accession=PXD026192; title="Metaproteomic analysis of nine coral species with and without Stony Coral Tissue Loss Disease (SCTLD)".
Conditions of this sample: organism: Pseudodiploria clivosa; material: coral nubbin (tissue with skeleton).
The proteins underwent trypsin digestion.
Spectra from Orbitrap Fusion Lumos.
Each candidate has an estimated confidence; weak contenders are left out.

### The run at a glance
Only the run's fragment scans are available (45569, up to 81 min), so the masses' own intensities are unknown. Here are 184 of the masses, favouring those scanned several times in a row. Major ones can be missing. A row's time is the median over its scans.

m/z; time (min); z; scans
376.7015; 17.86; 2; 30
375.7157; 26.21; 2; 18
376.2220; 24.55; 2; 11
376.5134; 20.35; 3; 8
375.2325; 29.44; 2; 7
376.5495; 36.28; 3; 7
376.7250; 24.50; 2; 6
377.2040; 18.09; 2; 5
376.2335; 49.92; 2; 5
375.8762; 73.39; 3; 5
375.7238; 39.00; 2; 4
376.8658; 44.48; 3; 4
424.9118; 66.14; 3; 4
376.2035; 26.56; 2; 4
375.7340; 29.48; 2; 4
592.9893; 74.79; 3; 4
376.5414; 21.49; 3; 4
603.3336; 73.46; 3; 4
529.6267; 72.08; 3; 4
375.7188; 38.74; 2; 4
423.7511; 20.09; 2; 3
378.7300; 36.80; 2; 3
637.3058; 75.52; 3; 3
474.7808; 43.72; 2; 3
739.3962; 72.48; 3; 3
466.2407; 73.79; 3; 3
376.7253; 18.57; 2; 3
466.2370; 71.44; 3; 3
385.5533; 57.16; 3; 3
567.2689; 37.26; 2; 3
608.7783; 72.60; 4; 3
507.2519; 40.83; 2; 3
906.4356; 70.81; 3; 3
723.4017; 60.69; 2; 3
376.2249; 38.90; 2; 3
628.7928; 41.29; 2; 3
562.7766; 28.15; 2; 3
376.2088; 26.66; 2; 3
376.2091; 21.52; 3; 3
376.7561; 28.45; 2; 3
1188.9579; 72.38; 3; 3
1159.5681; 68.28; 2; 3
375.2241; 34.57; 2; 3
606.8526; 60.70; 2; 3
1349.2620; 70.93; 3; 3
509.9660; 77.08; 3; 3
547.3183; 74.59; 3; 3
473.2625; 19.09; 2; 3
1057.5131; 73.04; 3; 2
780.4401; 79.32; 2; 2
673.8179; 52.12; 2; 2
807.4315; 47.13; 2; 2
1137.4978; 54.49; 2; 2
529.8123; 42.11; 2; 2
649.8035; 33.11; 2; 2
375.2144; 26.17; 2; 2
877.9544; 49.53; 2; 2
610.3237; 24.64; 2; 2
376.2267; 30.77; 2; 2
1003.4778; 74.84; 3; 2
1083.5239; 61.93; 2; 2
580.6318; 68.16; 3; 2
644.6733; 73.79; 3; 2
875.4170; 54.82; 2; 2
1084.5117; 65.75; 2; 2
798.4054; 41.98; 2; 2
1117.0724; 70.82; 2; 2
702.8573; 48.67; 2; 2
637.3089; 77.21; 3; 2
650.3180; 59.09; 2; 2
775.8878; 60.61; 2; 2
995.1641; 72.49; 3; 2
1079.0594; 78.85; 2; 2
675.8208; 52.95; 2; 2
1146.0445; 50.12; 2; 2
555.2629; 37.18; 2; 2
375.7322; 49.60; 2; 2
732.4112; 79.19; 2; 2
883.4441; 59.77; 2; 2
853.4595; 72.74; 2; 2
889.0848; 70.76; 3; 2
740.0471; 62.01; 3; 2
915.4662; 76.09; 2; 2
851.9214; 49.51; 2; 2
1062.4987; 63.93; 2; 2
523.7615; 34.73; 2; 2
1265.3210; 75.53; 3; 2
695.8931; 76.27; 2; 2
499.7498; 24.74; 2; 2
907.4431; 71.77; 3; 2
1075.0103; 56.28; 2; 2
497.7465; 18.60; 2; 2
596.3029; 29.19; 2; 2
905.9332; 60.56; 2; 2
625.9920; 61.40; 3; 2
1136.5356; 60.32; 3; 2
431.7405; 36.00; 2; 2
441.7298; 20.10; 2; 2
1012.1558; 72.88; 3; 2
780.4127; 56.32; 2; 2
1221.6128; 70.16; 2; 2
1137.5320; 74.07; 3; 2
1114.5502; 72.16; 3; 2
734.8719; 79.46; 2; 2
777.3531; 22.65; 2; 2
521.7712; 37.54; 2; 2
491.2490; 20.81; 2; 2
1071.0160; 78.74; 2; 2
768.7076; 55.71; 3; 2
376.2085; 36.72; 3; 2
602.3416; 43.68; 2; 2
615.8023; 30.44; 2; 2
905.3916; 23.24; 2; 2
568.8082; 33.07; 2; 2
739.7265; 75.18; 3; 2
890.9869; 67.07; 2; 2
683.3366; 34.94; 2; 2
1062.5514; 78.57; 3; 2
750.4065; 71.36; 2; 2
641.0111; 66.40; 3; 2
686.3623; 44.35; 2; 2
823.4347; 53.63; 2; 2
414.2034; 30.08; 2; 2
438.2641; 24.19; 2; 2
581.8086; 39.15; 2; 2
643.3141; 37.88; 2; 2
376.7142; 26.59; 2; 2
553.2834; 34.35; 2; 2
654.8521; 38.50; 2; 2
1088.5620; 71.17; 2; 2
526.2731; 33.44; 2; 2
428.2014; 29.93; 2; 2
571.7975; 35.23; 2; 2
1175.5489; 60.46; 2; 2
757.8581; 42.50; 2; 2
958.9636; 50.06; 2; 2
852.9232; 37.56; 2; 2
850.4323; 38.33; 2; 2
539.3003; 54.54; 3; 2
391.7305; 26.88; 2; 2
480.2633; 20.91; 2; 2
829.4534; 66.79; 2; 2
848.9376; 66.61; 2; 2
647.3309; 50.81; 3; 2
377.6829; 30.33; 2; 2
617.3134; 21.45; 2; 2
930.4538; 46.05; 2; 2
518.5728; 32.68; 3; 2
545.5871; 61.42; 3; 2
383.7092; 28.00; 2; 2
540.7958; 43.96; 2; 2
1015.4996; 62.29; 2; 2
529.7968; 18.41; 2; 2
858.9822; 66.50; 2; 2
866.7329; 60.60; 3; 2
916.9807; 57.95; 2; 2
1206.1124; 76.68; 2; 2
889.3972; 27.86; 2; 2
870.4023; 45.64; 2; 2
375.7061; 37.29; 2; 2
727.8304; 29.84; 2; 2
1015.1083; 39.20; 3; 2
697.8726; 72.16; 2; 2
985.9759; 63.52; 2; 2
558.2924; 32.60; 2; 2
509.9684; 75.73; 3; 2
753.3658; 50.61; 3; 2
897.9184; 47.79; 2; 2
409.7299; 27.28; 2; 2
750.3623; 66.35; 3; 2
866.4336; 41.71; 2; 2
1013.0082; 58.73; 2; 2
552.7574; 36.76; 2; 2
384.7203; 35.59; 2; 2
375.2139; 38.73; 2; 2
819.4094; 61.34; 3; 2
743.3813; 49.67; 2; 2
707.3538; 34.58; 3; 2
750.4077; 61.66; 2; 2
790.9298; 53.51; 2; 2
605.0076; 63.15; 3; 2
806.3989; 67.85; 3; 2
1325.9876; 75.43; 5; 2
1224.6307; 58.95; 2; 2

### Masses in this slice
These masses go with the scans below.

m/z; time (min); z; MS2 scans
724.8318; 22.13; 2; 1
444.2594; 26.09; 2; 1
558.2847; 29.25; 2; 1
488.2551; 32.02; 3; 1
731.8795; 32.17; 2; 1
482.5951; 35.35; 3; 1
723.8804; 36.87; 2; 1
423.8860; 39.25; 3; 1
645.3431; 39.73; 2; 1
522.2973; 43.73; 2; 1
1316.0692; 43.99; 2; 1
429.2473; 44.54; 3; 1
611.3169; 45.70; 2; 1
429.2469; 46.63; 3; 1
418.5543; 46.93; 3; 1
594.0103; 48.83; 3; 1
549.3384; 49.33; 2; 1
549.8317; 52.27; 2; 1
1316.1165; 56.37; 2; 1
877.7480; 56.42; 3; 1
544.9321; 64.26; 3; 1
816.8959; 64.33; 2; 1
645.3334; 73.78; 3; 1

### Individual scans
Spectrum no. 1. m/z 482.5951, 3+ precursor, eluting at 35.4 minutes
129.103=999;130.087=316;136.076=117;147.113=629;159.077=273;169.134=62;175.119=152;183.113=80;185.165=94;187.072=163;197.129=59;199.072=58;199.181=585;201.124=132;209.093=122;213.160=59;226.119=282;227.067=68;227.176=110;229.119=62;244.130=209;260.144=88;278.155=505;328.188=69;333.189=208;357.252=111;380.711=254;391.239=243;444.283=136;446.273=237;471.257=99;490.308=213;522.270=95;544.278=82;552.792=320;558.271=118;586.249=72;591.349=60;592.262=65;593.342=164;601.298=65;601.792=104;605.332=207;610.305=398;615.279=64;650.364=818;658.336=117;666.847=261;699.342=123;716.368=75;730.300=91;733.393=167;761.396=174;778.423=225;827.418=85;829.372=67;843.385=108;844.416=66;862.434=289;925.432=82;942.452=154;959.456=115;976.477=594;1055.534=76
Leading candidate: ILDKNEQDVLMK
ID confidence: 99%
Peak assignments:
- y1-H2O, 129.103
- y1-NH3, 130.087
- y1, 147.113
- internal VL-CO, 185.165
- a2, 199.181
- internal LD-CO, 201.124
- internal VL, 213.160
- b2, 227.176
- internal LD, 229.119
- internal DK, 244.130
- y2-H2O, 260.144
- y2, 278.155
- internal DVL, 328.188
- y3, 391.239
- internal LDKN, 471.257
- y4, 490.308
- y9-NH3^2+, 544.278
- y9^2+, 552.792
- y10-H2O^2+, 601.298
- y10-NH3^2+, 601.792
- y5, 605.332
- y10^2+, 610.305
- y11-NH3^2+, 658.336
- y11^2+, 666.847
- y6-NH3, 716.368
- y6, 733.393
- y7, 862.434
- y8-NH3, 959.456
- y8, 976.477
- b9, 1055.534

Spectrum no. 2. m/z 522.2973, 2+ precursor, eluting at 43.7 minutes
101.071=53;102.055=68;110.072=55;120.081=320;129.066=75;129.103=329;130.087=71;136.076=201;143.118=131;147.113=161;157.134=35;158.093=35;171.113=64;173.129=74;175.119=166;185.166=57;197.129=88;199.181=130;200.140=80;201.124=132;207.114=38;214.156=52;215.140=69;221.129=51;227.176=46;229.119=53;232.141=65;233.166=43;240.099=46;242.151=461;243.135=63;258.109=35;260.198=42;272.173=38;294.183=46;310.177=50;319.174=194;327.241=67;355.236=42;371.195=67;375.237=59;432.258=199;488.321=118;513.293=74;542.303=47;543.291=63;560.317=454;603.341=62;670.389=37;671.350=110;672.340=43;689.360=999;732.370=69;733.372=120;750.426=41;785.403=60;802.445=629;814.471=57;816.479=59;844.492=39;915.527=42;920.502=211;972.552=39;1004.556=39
Leading candidate: no peptide assigned

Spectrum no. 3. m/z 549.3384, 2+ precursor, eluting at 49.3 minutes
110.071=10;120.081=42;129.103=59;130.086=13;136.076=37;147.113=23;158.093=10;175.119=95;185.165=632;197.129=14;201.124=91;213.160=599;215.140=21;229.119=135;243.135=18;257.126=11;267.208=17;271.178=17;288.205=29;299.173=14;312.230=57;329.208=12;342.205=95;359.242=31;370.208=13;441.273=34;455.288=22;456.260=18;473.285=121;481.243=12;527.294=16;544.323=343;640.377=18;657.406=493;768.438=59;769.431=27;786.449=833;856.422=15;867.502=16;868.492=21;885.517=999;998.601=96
Leading candidate: VLVELANALR
ID confidence: 99%
Peak assignments:
- y1-NH3, 158.093
- y1, 175.119
- a2, 185.165
- internal VE-CO, 201.124
- b2, 213.160
- internal EL-CO, 215.140
- internal VE, 229.119
- internal EL, 243.135
- internal ANA, 257.126
- y2-NH3, 271.178
- y2, 288.205
- internal LAN, 299.173
- b3, 312.230
- y6^2+, 329.208
- internal LVE, 342.205
- y3, 359.242
- internal LANA, 370.208
- b4, 441.273
- internal LVEL, 455.288
- y4-NH3, 456.260
- y4, 473.285
- y5-NH3, 527.294
- y5, 544.323
- y6-NH3, 640.377
- y6, 657.406
- y7-H2O, 768.438
- y7-NH3, 769.431
- y7, 786.449
- y8-H2O, 867.502
- y8-NH3, 868.492
- y8, 885.517
- y9, 998.601

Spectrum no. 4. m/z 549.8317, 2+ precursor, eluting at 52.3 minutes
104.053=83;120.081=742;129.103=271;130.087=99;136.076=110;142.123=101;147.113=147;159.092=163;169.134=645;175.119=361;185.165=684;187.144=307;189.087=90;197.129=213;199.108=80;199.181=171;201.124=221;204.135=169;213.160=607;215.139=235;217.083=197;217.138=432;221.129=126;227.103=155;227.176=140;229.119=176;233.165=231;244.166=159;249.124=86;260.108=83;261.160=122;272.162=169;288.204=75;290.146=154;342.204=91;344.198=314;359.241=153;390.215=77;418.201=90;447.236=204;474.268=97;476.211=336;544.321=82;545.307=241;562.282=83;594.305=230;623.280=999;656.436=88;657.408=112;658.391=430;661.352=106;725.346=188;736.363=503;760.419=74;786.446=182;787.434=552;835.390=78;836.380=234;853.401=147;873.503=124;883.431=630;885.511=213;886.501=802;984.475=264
Relative to scan 3, this peptide measures about 0.99 Da heavier. The peaks in common include that scan's b2, y1, y2 and y3. Shifted by that mass: that scan's y4 to 474.268, y5 to 545.307, y6 to 658.391, y7 to 787.434, y8 to 886.501.
Leading candidate: VLVELAN[Deamidated]ALR
ID confidence: 99%
Peak assignments:
- y1, 175.119
- a2, 185.165
- b2, 213.160
- y2, 288.204
- internal LVE, 342.204
- y3, 359.241
- y4, 474.268
- y5, 545.307
- y6, 658.391
- y7, 787.434
- y8, 886.501

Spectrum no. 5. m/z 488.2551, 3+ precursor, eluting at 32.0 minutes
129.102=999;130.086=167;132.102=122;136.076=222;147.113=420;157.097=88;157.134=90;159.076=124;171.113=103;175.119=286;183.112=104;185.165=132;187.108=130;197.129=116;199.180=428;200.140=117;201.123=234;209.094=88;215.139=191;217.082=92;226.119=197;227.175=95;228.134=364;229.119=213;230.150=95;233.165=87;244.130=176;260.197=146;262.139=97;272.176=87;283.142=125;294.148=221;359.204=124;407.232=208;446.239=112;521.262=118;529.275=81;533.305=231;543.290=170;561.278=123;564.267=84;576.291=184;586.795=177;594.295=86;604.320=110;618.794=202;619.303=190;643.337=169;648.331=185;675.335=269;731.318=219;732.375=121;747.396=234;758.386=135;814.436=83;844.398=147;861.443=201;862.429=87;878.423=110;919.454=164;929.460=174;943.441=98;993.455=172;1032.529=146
Compared with scan 1, this peptide measures about 16.98 Da heavier. Shared peaks include that scan's b2 and y1. Moved by the same mass, divided by the ion's charge: that scan's y8 to 993.455, y9^2+ to 561.278, y10^2+ to 618.794, y11^2+ to 675.335.
Leading candidate: ILDKN[Deamidated]EQDVLM[Oxidation]K
ID confidence: 95%
Peak assignments:
- y1-H2O, 129.102
- y1-NH3, 130.086
- y1, 147.113
- a2, 199.180
- b2, 227.175
- y2-CH4SO, 230.150
- y2, 294.148
- y3, 407.232
- y9^2+, 561.278
- y10-CH4SO^2+, 586.795
- y10^2+, 618.794
- y11-CH4SO^2+, 643.337
- y11^2+, 675.335
- y7-CH4SO, 814.436
- y7, 878.423
- y8-CH4SO, 929.460
- y8, 993.455

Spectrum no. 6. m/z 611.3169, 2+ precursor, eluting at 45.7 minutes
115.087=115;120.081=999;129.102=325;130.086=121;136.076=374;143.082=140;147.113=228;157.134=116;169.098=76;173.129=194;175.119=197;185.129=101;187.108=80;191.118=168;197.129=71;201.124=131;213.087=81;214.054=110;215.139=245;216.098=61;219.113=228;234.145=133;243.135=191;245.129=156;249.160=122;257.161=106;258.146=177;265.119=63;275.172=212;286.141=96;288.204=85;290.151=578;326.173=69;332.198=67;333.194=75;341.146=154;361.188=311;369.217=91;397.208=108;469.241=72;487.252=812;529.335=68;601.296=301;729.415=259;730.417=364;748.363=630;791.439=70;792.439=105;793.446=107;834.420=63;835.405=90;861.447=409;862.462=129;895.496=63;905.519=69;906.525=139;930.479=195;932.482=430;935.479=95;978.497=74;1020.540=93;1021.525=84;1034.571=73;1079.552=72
Leading candidate: AAFAIFNPDQK
ID confidence: 99%
Peak assignments:
- a2, 115.087
- immonium F, 120.081
- y1-H2O, 129.102
- y1-NH3, 130.086
- b2, 143.082
- y1, 147.113
- internal AI-CO, 157.134
- internal AI, 185.129
- internal AF-CO, 191.118
- internal PD, 213.087
- internal AF, 219.113
- y2-H2O, 257.161
- y2-NH3, 258.146
- y2, 275.172
- b3, 290.151
- internal FAI, 332.198
- a4, 333.194
- internal PDQ, 341.146
- b4, 361.188
- y4-H2O, 469.241
- y4, 487.252
- y5, 601.296
- y6, 748.363
- y7, 861.447
- y8, 932.482
- y9, 1079.552

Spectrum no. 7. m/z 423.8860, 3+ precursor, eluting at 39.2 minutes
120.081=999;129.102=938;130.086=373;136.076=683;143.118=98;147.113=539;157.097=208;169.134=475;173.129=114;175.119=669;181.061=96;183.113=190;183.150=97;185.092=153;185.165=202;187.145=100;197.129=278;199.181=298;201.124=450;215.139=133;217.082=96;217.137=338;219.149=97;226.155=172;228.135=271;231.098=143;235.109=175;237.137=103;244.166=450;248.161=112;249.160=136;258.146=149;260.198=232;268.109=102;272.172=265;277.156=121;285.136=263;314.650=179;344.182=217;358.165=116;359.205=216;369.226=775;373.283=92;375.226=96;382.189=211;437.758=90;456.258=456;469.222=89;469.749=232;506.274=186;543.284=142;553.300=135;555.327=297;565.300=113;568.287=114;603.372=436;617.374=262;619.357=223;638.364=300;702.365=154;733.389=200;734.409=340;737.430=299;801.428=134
Leading candidate: SPFHVM[Oxidation]VSPPR
ID confidence: 99%
Peak assignments:
- immonium F, 120.081
- a2, 157.097
- y1, 175.119
- b2, 185.092
- y2, 272.172
- b6^2+, 358.165
- y3, 369.226
- internal PFH, 382.189
- y4, 456.258
- b4, 469.222
- y8^2+, 469.749
- y9^2+, 543.284
- y5, 555.327
- b5, 568.287
- y6-CH4SO, 638.364
- y6, 702.365
- y7-CH4SO, 737.430
- y7, 801.428

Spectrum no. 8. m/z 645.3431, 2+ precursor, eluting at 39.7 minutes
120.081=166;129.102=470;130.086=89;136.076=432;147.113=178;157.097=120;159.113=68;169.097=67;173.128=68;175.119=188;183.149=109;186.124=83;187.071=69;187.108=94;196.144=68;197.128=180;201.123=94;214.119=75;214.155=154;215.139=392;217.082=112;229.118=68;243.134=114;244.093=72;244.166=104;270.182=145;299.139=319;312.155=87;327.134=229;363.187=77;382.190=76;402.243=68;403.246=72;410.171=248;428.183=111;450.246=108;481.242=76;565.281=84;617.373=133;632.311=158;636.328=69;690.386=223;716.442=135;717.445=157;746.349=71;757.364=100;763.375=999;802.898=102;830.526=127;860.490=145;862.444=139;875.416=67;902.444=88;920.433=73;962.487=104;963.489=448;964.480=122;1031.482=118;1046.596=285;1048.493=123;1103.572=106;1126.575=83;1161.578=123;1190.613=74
Leading candidate: KLQEWIESEK
ID confidence: 90%
Peak assignments:
- y1-H2O, 129.102
- y1-NH3, 130.086
- y1, 147.113
- y3, 363.187
- y7, 920.433
- y8, 1048.493
- y9, 1161.578

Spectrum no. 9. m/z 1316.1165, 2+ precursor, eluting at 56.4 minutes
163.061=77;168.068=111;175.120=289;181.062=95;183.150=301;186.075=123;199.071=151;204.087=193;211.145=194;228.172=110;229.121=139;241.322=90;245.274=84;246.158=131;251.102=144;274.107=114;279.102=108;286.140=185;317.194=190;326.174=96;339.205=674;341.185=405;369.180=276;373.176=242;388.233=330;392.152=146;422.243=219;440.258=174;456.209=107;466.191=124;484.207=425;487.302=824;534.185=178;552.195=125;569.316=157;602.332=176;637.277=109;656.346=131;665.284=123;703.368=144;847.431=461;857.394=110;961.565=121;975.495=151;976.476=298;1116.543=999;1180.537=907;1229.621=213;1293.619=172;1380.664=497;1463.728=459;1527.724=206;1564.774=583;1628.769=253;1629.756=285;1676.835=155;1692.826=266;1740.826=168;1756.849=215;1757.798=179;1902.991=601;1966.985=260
Leading candidate: ESGIDYPIQTFSIGM[Oxidation]EGSTDVAAAR
ID confidence: 99%
Peak assignments:
- y1, 175.120
- internal PI-CO, 183.150
- b2-H2O, 199.071
- internal PI, 211.145
- internal ID, 229.121
- y2, 246.158
- internal DY-CO, 251.102
- b3, 274.107
- internal DY, 279.102
- internal GID, 286.140
- y3, 317.194
- internal PIQ, 339.205
- b4-H2O, 369.180
- internal SGID, 373.176
- y4, 388.233
- b5-H2O, 484.207
- y5, 487.302
- y6, 602.332
- b6, 665.284
- y7, 703.368
- y9, 847.431
- y10, 976.476
- y12-CH4SO, 1116.543
- y12, 1180.537
- y13-CH4SO, 1229.621
- y13, 1293.619
- y14, 1380.664
- y15-CH4SO, 1463.728
- y15, 1527.724
- y16-CH4SO, 1564.774
- y16, 1628.769
- y17-CH4SO, 1692.826
- y17, 1756.849
- y19, 1966.985

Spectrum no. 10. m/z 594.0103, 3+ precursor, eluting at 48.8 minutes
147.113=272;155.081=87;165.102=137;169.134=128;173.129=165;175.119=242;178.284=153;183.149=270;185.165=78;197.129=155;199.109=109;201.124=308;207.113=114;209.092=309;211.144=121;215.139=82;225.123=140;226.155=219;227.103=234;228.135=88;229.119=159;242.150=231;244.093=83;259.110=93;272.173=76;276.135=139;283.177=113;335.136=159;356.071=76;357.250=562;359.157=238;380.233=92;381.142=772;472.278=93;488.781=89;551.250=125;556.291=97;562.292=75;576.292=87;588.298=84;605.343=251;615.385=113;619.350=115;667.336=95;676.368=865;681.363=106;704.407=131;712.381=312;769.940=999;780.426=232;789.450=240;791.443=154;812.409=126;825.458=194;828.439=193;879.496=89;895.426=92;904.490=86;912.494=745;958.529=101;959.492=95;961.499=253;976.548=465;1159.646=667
Leading candidate: LQPGPKPGTISVSFVPR
ID confidence: 90%
Peak assignments:
- y1, 175.119
- b2-NH3, 225.123
- b2, 242.150
- y2, 272.173
- internal GPK, 283.177
- internal PGPK, 380.233
- y5, 605.343
- y6, 704.407
- y15^2+, 769.940
- y7, 791.443
- y16-NH3^2+, 825.458
- y11, 1159.646

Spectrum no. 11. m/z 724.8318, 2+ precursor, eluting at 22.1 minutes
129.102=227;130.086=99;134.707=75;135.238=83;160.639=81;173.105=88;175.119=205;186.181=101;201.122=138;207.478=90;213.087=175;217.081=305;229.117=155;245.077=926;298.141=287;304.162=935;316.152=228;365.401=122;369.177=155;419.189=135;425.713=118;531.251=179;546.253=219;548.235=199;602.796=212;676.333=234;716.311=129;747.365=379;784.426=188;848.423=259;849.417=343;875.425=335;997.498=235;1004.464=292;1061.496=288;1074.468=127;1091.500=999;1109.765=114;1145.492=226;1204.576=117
Leading candidate: DEISEQAKEN[Deamidated]ER
ID confidence: 99%
Peak assignments:
- y1, 175.119
- internal IS, 201.122
- a2, 217.081
- b2, 245.077
- y2, 304.162
- y3, 419.189
- y9^2+, 546.253
- y4, 548.235
- y10^2+, 602.796
- y5, 676.333
- parent-NH3^2+, 716.311
- y6, 747.365
- y7, 875.425
- y8, 1004.464
- y9-NH3, 1074.468
- y9, 1091.500
- b10, 1145.492
- y10, 1204.576

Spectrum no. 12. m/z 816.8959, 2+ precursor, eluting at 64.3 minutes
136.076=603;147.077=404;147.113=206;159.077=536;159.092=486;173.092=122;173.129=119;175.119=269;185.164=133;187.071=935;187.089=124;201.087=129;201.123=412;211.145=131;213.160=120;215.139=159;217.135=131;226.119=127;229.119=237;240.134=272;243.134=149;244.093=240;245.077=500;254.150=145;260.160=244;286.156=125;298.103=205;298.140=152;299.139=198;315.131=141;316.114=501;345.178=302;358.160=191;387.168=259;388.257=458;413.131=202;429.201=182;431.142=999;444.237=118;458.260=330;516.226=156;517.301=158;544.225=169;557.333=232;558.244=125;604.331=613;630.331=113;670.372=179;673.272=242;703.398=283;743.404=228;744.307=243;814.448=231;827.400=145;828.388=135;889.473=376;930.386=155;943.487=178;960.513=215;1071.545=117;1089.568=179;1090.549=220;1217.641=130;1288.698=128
Leading candidate: DAEDIEAWVSEKLQ
ID confidence: 99%
Peak assignments:
- y1, 147.077
- a2, 159.077
- immonium W, 159.092
- internal AE-CO, 173.092
- b2, 187.071
- internal AE, 201.087
- internal DI-CO, 201.123
- internal DI, 229.119
- y2-NH3, 243.134
- internal ED, 245.077
- y2, 260.160
- internal WV, 286.156
- b3-H2O, 298.103
- b3, 316.114
- internal SEK, 345.178
- internal EDI, 358.160
- internal EAW, 387.168
- y3, 388.257
- b4-H2O, 413.131
- internal AEDI, 429.201
- b4, 431.142
- internal SEKL, 458.260
- y4, 517.301
- b5, 544.225
- y5, 604.331
- b6, 673.272
- y6, 703.398
- b7, 744.307
- y7, 889.473
- b8, 930.386
- y8-NH3, 943.487
- y8, 960.513
- y9-H2O, 1071.545
- y9, 1089.568

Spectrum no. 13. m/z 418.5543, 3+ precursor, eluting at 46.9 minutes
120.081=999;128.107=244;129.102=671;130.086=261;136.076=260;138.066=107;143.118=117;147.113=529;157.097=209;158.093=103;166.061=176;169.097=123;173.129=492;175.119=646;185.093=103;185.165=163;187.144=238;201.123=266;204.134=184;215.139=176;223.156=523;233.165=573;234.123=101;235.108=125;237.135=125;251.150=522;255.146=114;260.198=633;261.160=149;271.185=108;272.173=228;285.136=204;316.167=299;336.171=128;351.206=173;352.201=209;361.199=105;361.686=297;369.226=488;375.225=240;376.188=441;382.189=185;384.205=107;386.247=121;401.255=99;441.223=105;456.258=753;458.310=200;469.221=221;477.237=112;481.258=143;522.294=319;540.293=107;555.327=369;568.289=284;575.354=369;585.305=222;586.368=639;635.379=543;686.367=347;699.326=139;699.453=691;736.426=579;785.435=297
Relative to scan 7, the neutral mass is about 16.00 Da lighter. Recurring here: that scan's b2, b4, b5, y1, y2, y3, y4 and y5. Moved by the same mass: scan 7's y6 to 686.367, y7 to 785.435.
Leading candidate: SPFHVMVSPPR
ID confidence: 99%
Peak assignments:
- immonium F, 120.081
- a2, 157.097
- y1-NH3, 158.093
- y1, 175.119
- b2, 185.093
- y2-NH3, 255.146
- y2, 272.173
- y3-NH3, 352.201
- y3, 369.226
- internal PFH, 382.189
- internal FHV, 384.205
- a4, 441.223
- y4, 456.258
- b4, 469.221
- internal PFHV, 481.258
- a5, 540.293
- y5, 555.327
- b5, 568.289
- y6, 686.367
- b6, 699.326
- y7, 785.435

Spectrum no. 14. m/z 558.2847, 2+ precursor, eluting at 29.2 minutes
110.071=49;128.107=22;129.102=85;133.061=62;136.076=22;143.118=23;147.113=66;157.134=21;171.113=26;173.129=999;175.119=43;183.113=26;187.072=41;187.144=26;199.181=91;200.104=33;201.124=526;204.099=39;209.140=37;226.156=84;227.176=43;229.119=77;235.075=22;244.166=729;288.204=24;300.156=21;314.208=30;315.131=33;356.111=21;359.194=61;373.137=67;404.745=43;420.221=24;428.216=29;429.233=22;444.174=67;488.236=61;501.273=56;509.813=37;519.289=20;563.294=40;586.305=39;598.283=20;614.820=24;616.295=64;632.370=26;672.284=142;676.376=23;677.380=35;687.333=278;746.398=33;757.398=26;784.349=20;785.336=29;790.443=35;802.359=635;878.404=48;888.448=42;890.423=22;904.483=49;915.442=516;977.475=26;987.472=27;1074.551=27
Leading candidate: SLIDAQEDPK
ID confidence: 99%
Peak assignments:
- y1-H2O, 129.102
- y1, 147.113
- a2, 173.129
- b2-H2O, 183.113
- internal DA, 187.072
- internal LI-CO, 199.181
- internal AQ, 200.104
- b2, 201.124
- y2-H2O, 226.156
- internal LI, 227.176
- internal ID, 229.119
- y2, 244.166
- internal IDA, 300.156
- b3, 314.208
- internal DAQ, 315.131
- y3, 359.194
- internal QED, 373.137
- internal IDAQ, 428.216
- b4, 429.233
- internal DAQE, 444.174
- y4, 488.236
- y5-H2O, 598.283
- y5, 616.295
- y6, 687.333
- y7-H2O, 784.349
- y7-NH3, 785.336
- y7, 802.359
- y8, 915.442

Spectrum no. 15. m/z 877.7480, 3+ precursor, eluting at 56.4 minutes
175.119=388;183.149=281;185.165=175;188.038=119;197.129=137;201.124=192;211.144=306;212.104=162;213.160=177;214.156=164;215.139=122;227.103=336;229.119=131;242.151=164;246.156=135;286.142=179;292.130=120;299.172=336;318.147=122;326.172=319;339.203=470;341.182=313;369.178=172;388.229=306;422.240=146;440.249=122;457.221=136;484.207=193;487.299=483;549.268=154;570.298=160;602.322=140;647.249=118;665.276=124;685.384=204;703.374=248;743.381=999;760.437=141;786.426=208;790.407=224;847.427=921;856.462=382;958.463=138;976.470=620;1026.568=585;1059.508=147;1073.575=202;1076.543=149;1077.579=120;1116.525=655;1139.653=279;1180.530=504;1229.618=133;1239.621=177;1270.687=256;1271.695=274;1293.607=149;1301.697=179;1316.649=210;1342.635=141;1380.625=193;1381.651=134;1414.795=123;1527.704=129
Same neutral mass as scan 9, in a different charge state and at about the same time. Recurring here: that scan's y5, y6, y7, y9, y10, y12, y13 and y15.
Leading candidate: ESGIDYPIQTFSIGM[Oxidation]EGSTDVAAAR
ID confidence: 99%
Peak assignments:
- y1, 175.119
- internal VAA, 242.151
- y2, 246.156
- internal GID, 286.142
- internal IGM[Oxidation], 318.147
- internal PIQ, 339.203
- b4-H2O, 369.178
- y4, 388.229
- internal PIQT, 440.249
- b5-H2O, 484.207
- y5, 487.299
- y6, 602.322
- b6, 665.276
- y7, 703.374
- y8, 790.407
- y9, 847.427
- y10-H2O, 958.463
- y10, 976.470
- y11-CH4SO, 1059.508
- y12-CH4SO, 1116.525
- y12, 1180.530
- y13-CH4SO, 1229.618
- y13, 1293.607
- y14-CH4SO, 1316.649
- y14, 1380.625
- y15, 1527.704

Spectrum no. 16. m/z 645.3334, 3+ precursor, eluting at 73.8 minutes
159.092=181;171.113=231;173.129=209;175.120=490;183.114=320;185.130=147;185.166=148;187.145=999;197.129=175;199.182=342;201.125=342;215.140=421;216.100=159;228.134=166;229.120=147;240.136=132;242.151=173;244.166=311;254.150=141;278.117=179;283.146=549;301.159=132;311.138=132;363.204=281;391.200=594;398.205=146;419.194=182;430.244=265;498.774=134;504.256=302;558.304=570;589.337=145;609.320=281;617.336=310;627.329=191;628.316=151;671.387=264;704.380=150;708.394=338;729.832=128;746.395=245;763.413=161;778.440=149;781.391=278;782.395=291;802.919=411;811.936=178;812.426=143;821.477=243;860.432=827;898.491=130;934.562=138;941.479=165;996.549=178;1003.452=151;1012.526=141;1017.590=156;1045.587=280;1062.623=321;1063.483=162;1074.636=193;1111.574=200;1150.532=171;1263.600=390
Leading candidate: unknown

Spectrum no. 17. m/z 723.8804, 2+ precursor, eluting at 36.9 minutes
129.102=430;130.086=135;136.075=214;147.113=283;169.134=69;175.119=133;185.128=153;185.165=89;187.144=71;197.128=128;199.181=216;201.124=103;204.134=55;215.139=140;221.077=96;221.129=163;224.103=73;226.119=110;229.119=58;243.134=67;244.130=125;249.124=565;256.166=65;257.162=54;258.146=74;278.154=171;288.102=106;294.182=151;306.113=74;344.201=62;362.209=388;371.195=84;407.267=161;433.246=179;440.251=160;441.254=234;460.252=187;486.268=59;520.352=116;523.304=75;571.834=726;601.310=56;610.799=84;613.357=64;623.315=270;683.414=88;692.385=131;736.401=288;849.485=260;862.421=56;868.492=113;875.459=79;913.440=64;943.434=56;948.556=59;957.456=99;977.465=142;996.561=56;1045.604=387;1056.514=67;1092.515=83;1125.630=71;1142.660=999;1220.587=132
Relative to scan 1, the neutral mass is about 0.98 Da heavier. Recurring here: scan 1's y1 and y2. Shifted by that mass, divided by the ion's charge: that scan's b9 to 1056.514, y8 to 977.465, y10^2+ to 610.799.
Leading candidate: ILDKN[Deamidated]EQDVLMK
ID confidence: 85%
Competing matches: other 15%
Peak assignments:
- y1-H2O, 129.102
- y1-NH3, 130.086
- y1, 147.113
- a2, 199.181
- y2, 278.154
- y10^2+, 610.799
- b8, 957.456
- y8, 977.465
- b9, 1056.514
- y10, 1220.587

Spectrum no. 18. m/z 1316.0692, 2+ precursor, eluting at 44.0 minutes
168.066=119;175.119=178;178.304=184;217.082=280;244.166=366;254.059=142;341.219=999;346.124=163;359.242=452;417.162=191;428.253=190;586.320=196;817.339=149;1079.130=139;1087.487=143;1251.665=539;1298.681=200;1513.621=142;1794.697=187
Leading candidate: none found

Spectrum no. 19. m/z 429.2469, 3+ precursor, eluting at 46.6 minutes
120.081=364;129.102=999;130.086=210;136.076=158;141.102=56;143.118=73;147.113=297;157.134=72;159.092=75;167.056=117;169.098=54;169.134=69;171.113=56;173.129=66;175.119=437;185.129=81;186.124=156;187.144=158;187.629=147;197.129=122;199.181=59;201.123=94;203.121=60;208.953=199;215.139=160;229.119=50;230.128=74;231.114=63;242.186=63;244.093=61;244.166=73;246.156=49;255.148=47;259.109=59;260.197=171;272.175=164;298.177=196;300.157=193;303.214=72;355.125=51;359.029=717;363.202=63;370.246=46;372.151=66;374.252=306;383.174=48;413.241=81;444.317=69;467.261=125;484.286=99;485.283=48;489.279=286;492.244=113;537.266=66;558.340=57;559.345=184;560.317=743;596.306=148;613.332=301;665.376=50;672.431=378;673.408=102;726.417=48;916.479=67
Leading candidate: KLQNELADAKR
ID confidence: 99%
Peak assignments:
- y1, 175.119
- y3^2+, 187.629
- b2, 242.186
- internal LAD, 300.157
- y2, 303.214
- b3, 370.246
- internal QNE, 372.151
- y3, 374.252
- b4-NH3, 467.261
- b4, 484.286
- y4, 489.279
- y5, 560.317
- b5-NH3, 596.306
- b5, 613.332
- y6, 673.408
- b6, 726.417
- y8, 916.479

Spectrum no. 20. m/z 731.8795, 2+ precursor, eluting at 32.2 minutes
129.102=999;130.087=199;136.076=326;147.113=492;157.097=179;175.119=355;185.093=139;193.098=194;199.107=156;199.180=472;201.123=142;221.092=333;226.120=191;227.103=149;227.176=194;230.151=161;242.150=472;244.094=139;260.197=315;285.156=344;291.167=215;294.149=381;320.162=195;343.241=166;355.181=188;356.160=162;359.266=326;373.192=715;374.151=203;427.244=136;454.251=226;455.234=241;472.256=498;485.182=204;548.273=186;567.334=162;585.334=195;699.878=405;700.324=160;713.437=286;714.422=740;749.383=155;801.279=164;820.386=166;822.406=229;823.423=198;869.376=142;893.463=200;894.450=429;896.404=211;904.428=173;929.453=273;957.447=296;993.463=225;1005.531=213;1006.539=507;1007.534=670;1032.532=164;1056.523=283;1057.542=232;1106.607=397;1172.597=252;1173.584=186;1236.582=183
The same neutral mass as scan 5, in a different charge state and at about the same time. The peaks in common include scan 5's b2, y1, y2 and y8.
Leading candidate: ILDKN[Deamidated]EQDVLM[Oxidation]K
ID confidence: 98%
Peak assignments:
- y1-H2O, 129.102
- y1-NH3, 130.087
- y1, 147.113
- a2, 199.180
- b2, 227.176
- y2-CH4SO, 230.151
- y2, 294.149
- parent-CH4SO^2+, 699.878
- y6, 749.383
- a8, 929.453
- b8, 957.447
- y8, 993.463
- b9, 1056.523
- y10, 1236.582

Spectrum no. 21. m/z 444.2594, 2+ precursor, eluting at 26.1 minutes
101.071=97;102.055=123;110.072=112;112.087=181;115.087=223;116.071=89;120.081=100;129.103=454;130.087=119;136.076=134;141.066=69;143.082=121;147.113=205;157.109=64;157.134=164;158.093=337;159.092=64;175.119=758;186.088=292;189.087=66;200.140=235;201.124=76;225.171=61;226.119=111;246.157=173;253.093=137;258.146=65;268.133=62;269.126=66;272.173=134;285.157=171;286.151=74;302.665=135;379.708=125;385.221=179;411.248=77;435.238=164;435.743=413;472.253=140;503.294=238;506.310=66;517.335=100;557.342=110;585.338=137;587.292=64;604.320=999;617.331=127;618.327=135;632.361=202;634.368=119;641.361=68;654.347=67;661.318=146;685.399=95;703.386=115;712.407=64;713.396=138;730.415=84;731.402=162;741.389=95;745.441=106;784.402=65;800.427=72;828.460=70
Leading candidate: RLN[Deamidated]SIQR
ID confidence: 98%
Peak assignments:
- immonium Q, 101.071
- immonium R-NH3, 112.087
- y1-H2O, 157.109
- y1-NH3, 158.093
- y1, 175.119
- y2-NH3, 286.151
- b3, 385.221
- parent-NH3^2+, 435.743
- b4, 472.253
- y4, 503.294
- a5, 557.342
- b5, 585.338
- y5, 618.327
- a6, 685.399
- b6, 713.396
- y6, 731.402

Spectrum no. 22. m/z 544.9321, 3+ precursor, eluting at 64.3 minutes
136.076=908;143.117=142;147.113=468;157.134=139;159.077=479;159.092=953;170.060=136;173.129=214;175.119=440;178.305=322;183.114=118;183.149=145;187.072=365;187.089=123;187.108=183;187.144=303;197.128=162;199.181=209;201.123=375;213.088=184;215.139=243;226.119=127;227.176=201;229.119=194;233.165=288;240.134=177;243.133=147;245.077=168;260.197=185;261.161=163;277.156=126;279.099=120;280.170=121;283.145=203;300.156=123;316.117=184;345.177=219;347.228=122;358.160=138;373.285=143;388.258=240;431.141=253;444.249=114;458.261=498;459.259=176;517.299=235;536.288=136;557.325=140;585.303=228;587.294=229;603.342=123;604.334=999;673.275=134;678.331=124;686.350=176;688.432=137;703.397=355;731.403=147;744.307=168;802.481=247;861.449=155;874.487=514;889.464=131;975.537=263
The same neutral mass as scan 12, at another charge and at about the same time. Recurring here: that scan's b4, b6, b7, y3, y4, y5, y6 and y7.
Leading candidate: DAEDIEAWVSEKLQ
ID confidence: 99%
Peak assignments:
- a2, 159.077
- immonium W, 159.092
- b2, 187.072
- y2-NH3, 243.133
- b3, 316.117
- internal SEK, 345.177
- internal EDI, 358.160
- y3, 388.258
- b4, 431.141
- internal VSEK, 444.249
- internal SEKL, 458.261
- y4, 517.299
- y9-H2O^2+, 536.288
- y5-NH3, 587.294
- y5, 604.334
- b6, 673.275
- y6, 703.397
- b7, 744.307
- y7, 889.464

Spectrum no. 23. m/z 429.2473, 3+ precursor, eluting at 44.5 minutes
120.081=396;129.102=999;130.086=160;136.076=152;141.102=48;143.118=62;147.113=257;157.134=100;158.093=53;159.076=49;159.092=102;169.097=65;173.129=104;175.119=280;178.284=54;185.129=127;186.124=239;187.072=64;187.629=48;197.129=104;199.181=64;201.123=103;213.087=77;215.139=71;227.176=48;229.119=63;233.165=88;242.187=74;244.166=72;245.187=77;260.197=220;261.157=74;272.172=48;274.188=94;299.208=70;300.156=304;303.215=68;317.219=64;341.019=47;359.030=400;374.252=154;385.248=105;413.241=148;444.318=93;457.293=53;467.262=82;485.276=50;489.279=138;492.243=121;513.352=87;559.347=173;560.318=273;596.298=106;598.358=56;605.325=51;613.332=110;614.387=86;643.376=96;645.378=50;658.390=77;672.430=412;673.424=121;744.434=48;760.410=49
Same precursor as scan 19, but 2 min earlier. Shared peaks include that scan's b2, b5, y1, y2, y3, y3^2+, y4 and y5.
Leading candidate: KLQNELADAKR
ID confidence: 99%
Peak assignments:
- y1-NH3, 158.093
- y1, 175.119
- y3^2+, 187.629
- b2, 242.187
- y2, 303.215
- y3, 374.252
- b4-NH3, 467.262
- y4, 489.279
- y5, 560.318
- b5, 613.332

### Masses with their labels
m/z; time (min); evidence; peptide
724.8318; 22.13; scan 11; DEISEQAKEN[Deamidated]ER
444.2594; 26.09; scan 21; RLN[Deamidated]SIQR
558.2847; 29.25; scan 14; SLIDAQEDPK
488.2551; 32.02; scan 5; ILDKN[Deamidated]EQDVLM[Oxidation]K
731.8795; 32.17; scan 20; ILDKN[Deamidated]EQDVLM[Oxidation]K
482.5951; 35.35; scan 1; ILDKNEQDVLMK
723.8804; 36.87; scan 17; ILDKN[Deamidated]EQDVLMK
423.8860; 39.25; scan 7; SPFHVM[Oxidation]VSPPR
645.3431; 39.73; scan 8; KLQEWIESEK
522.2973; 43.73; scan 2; unknown
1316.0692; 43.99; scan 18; unknown
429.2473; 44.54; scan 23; KLQNELADAKR
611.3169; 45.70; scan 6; AAFAIFNPDQK
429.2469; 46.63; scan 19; KLQNELADAKR
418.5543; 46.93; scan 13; SPFHVMVSPPR
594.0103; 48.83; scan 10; LQPGPKPGTISVSFVPR
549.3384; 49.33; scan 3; VLVELANALR
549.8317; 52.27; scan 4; VLVELAN[Deamidated]ALR
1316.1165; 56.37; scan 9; ESGIDYPIQTFSIGM[Oxidation]EGSTDVAAAR
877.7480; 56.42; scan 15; ESGIDYPIQTFSIGM[Oxidation]EGSTDVAAAR
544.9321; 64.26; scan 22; DAEDIEAWVSEKLQ
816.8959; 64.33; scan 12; DAEDIEAWVSEKLQ
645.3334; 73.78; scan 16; unknown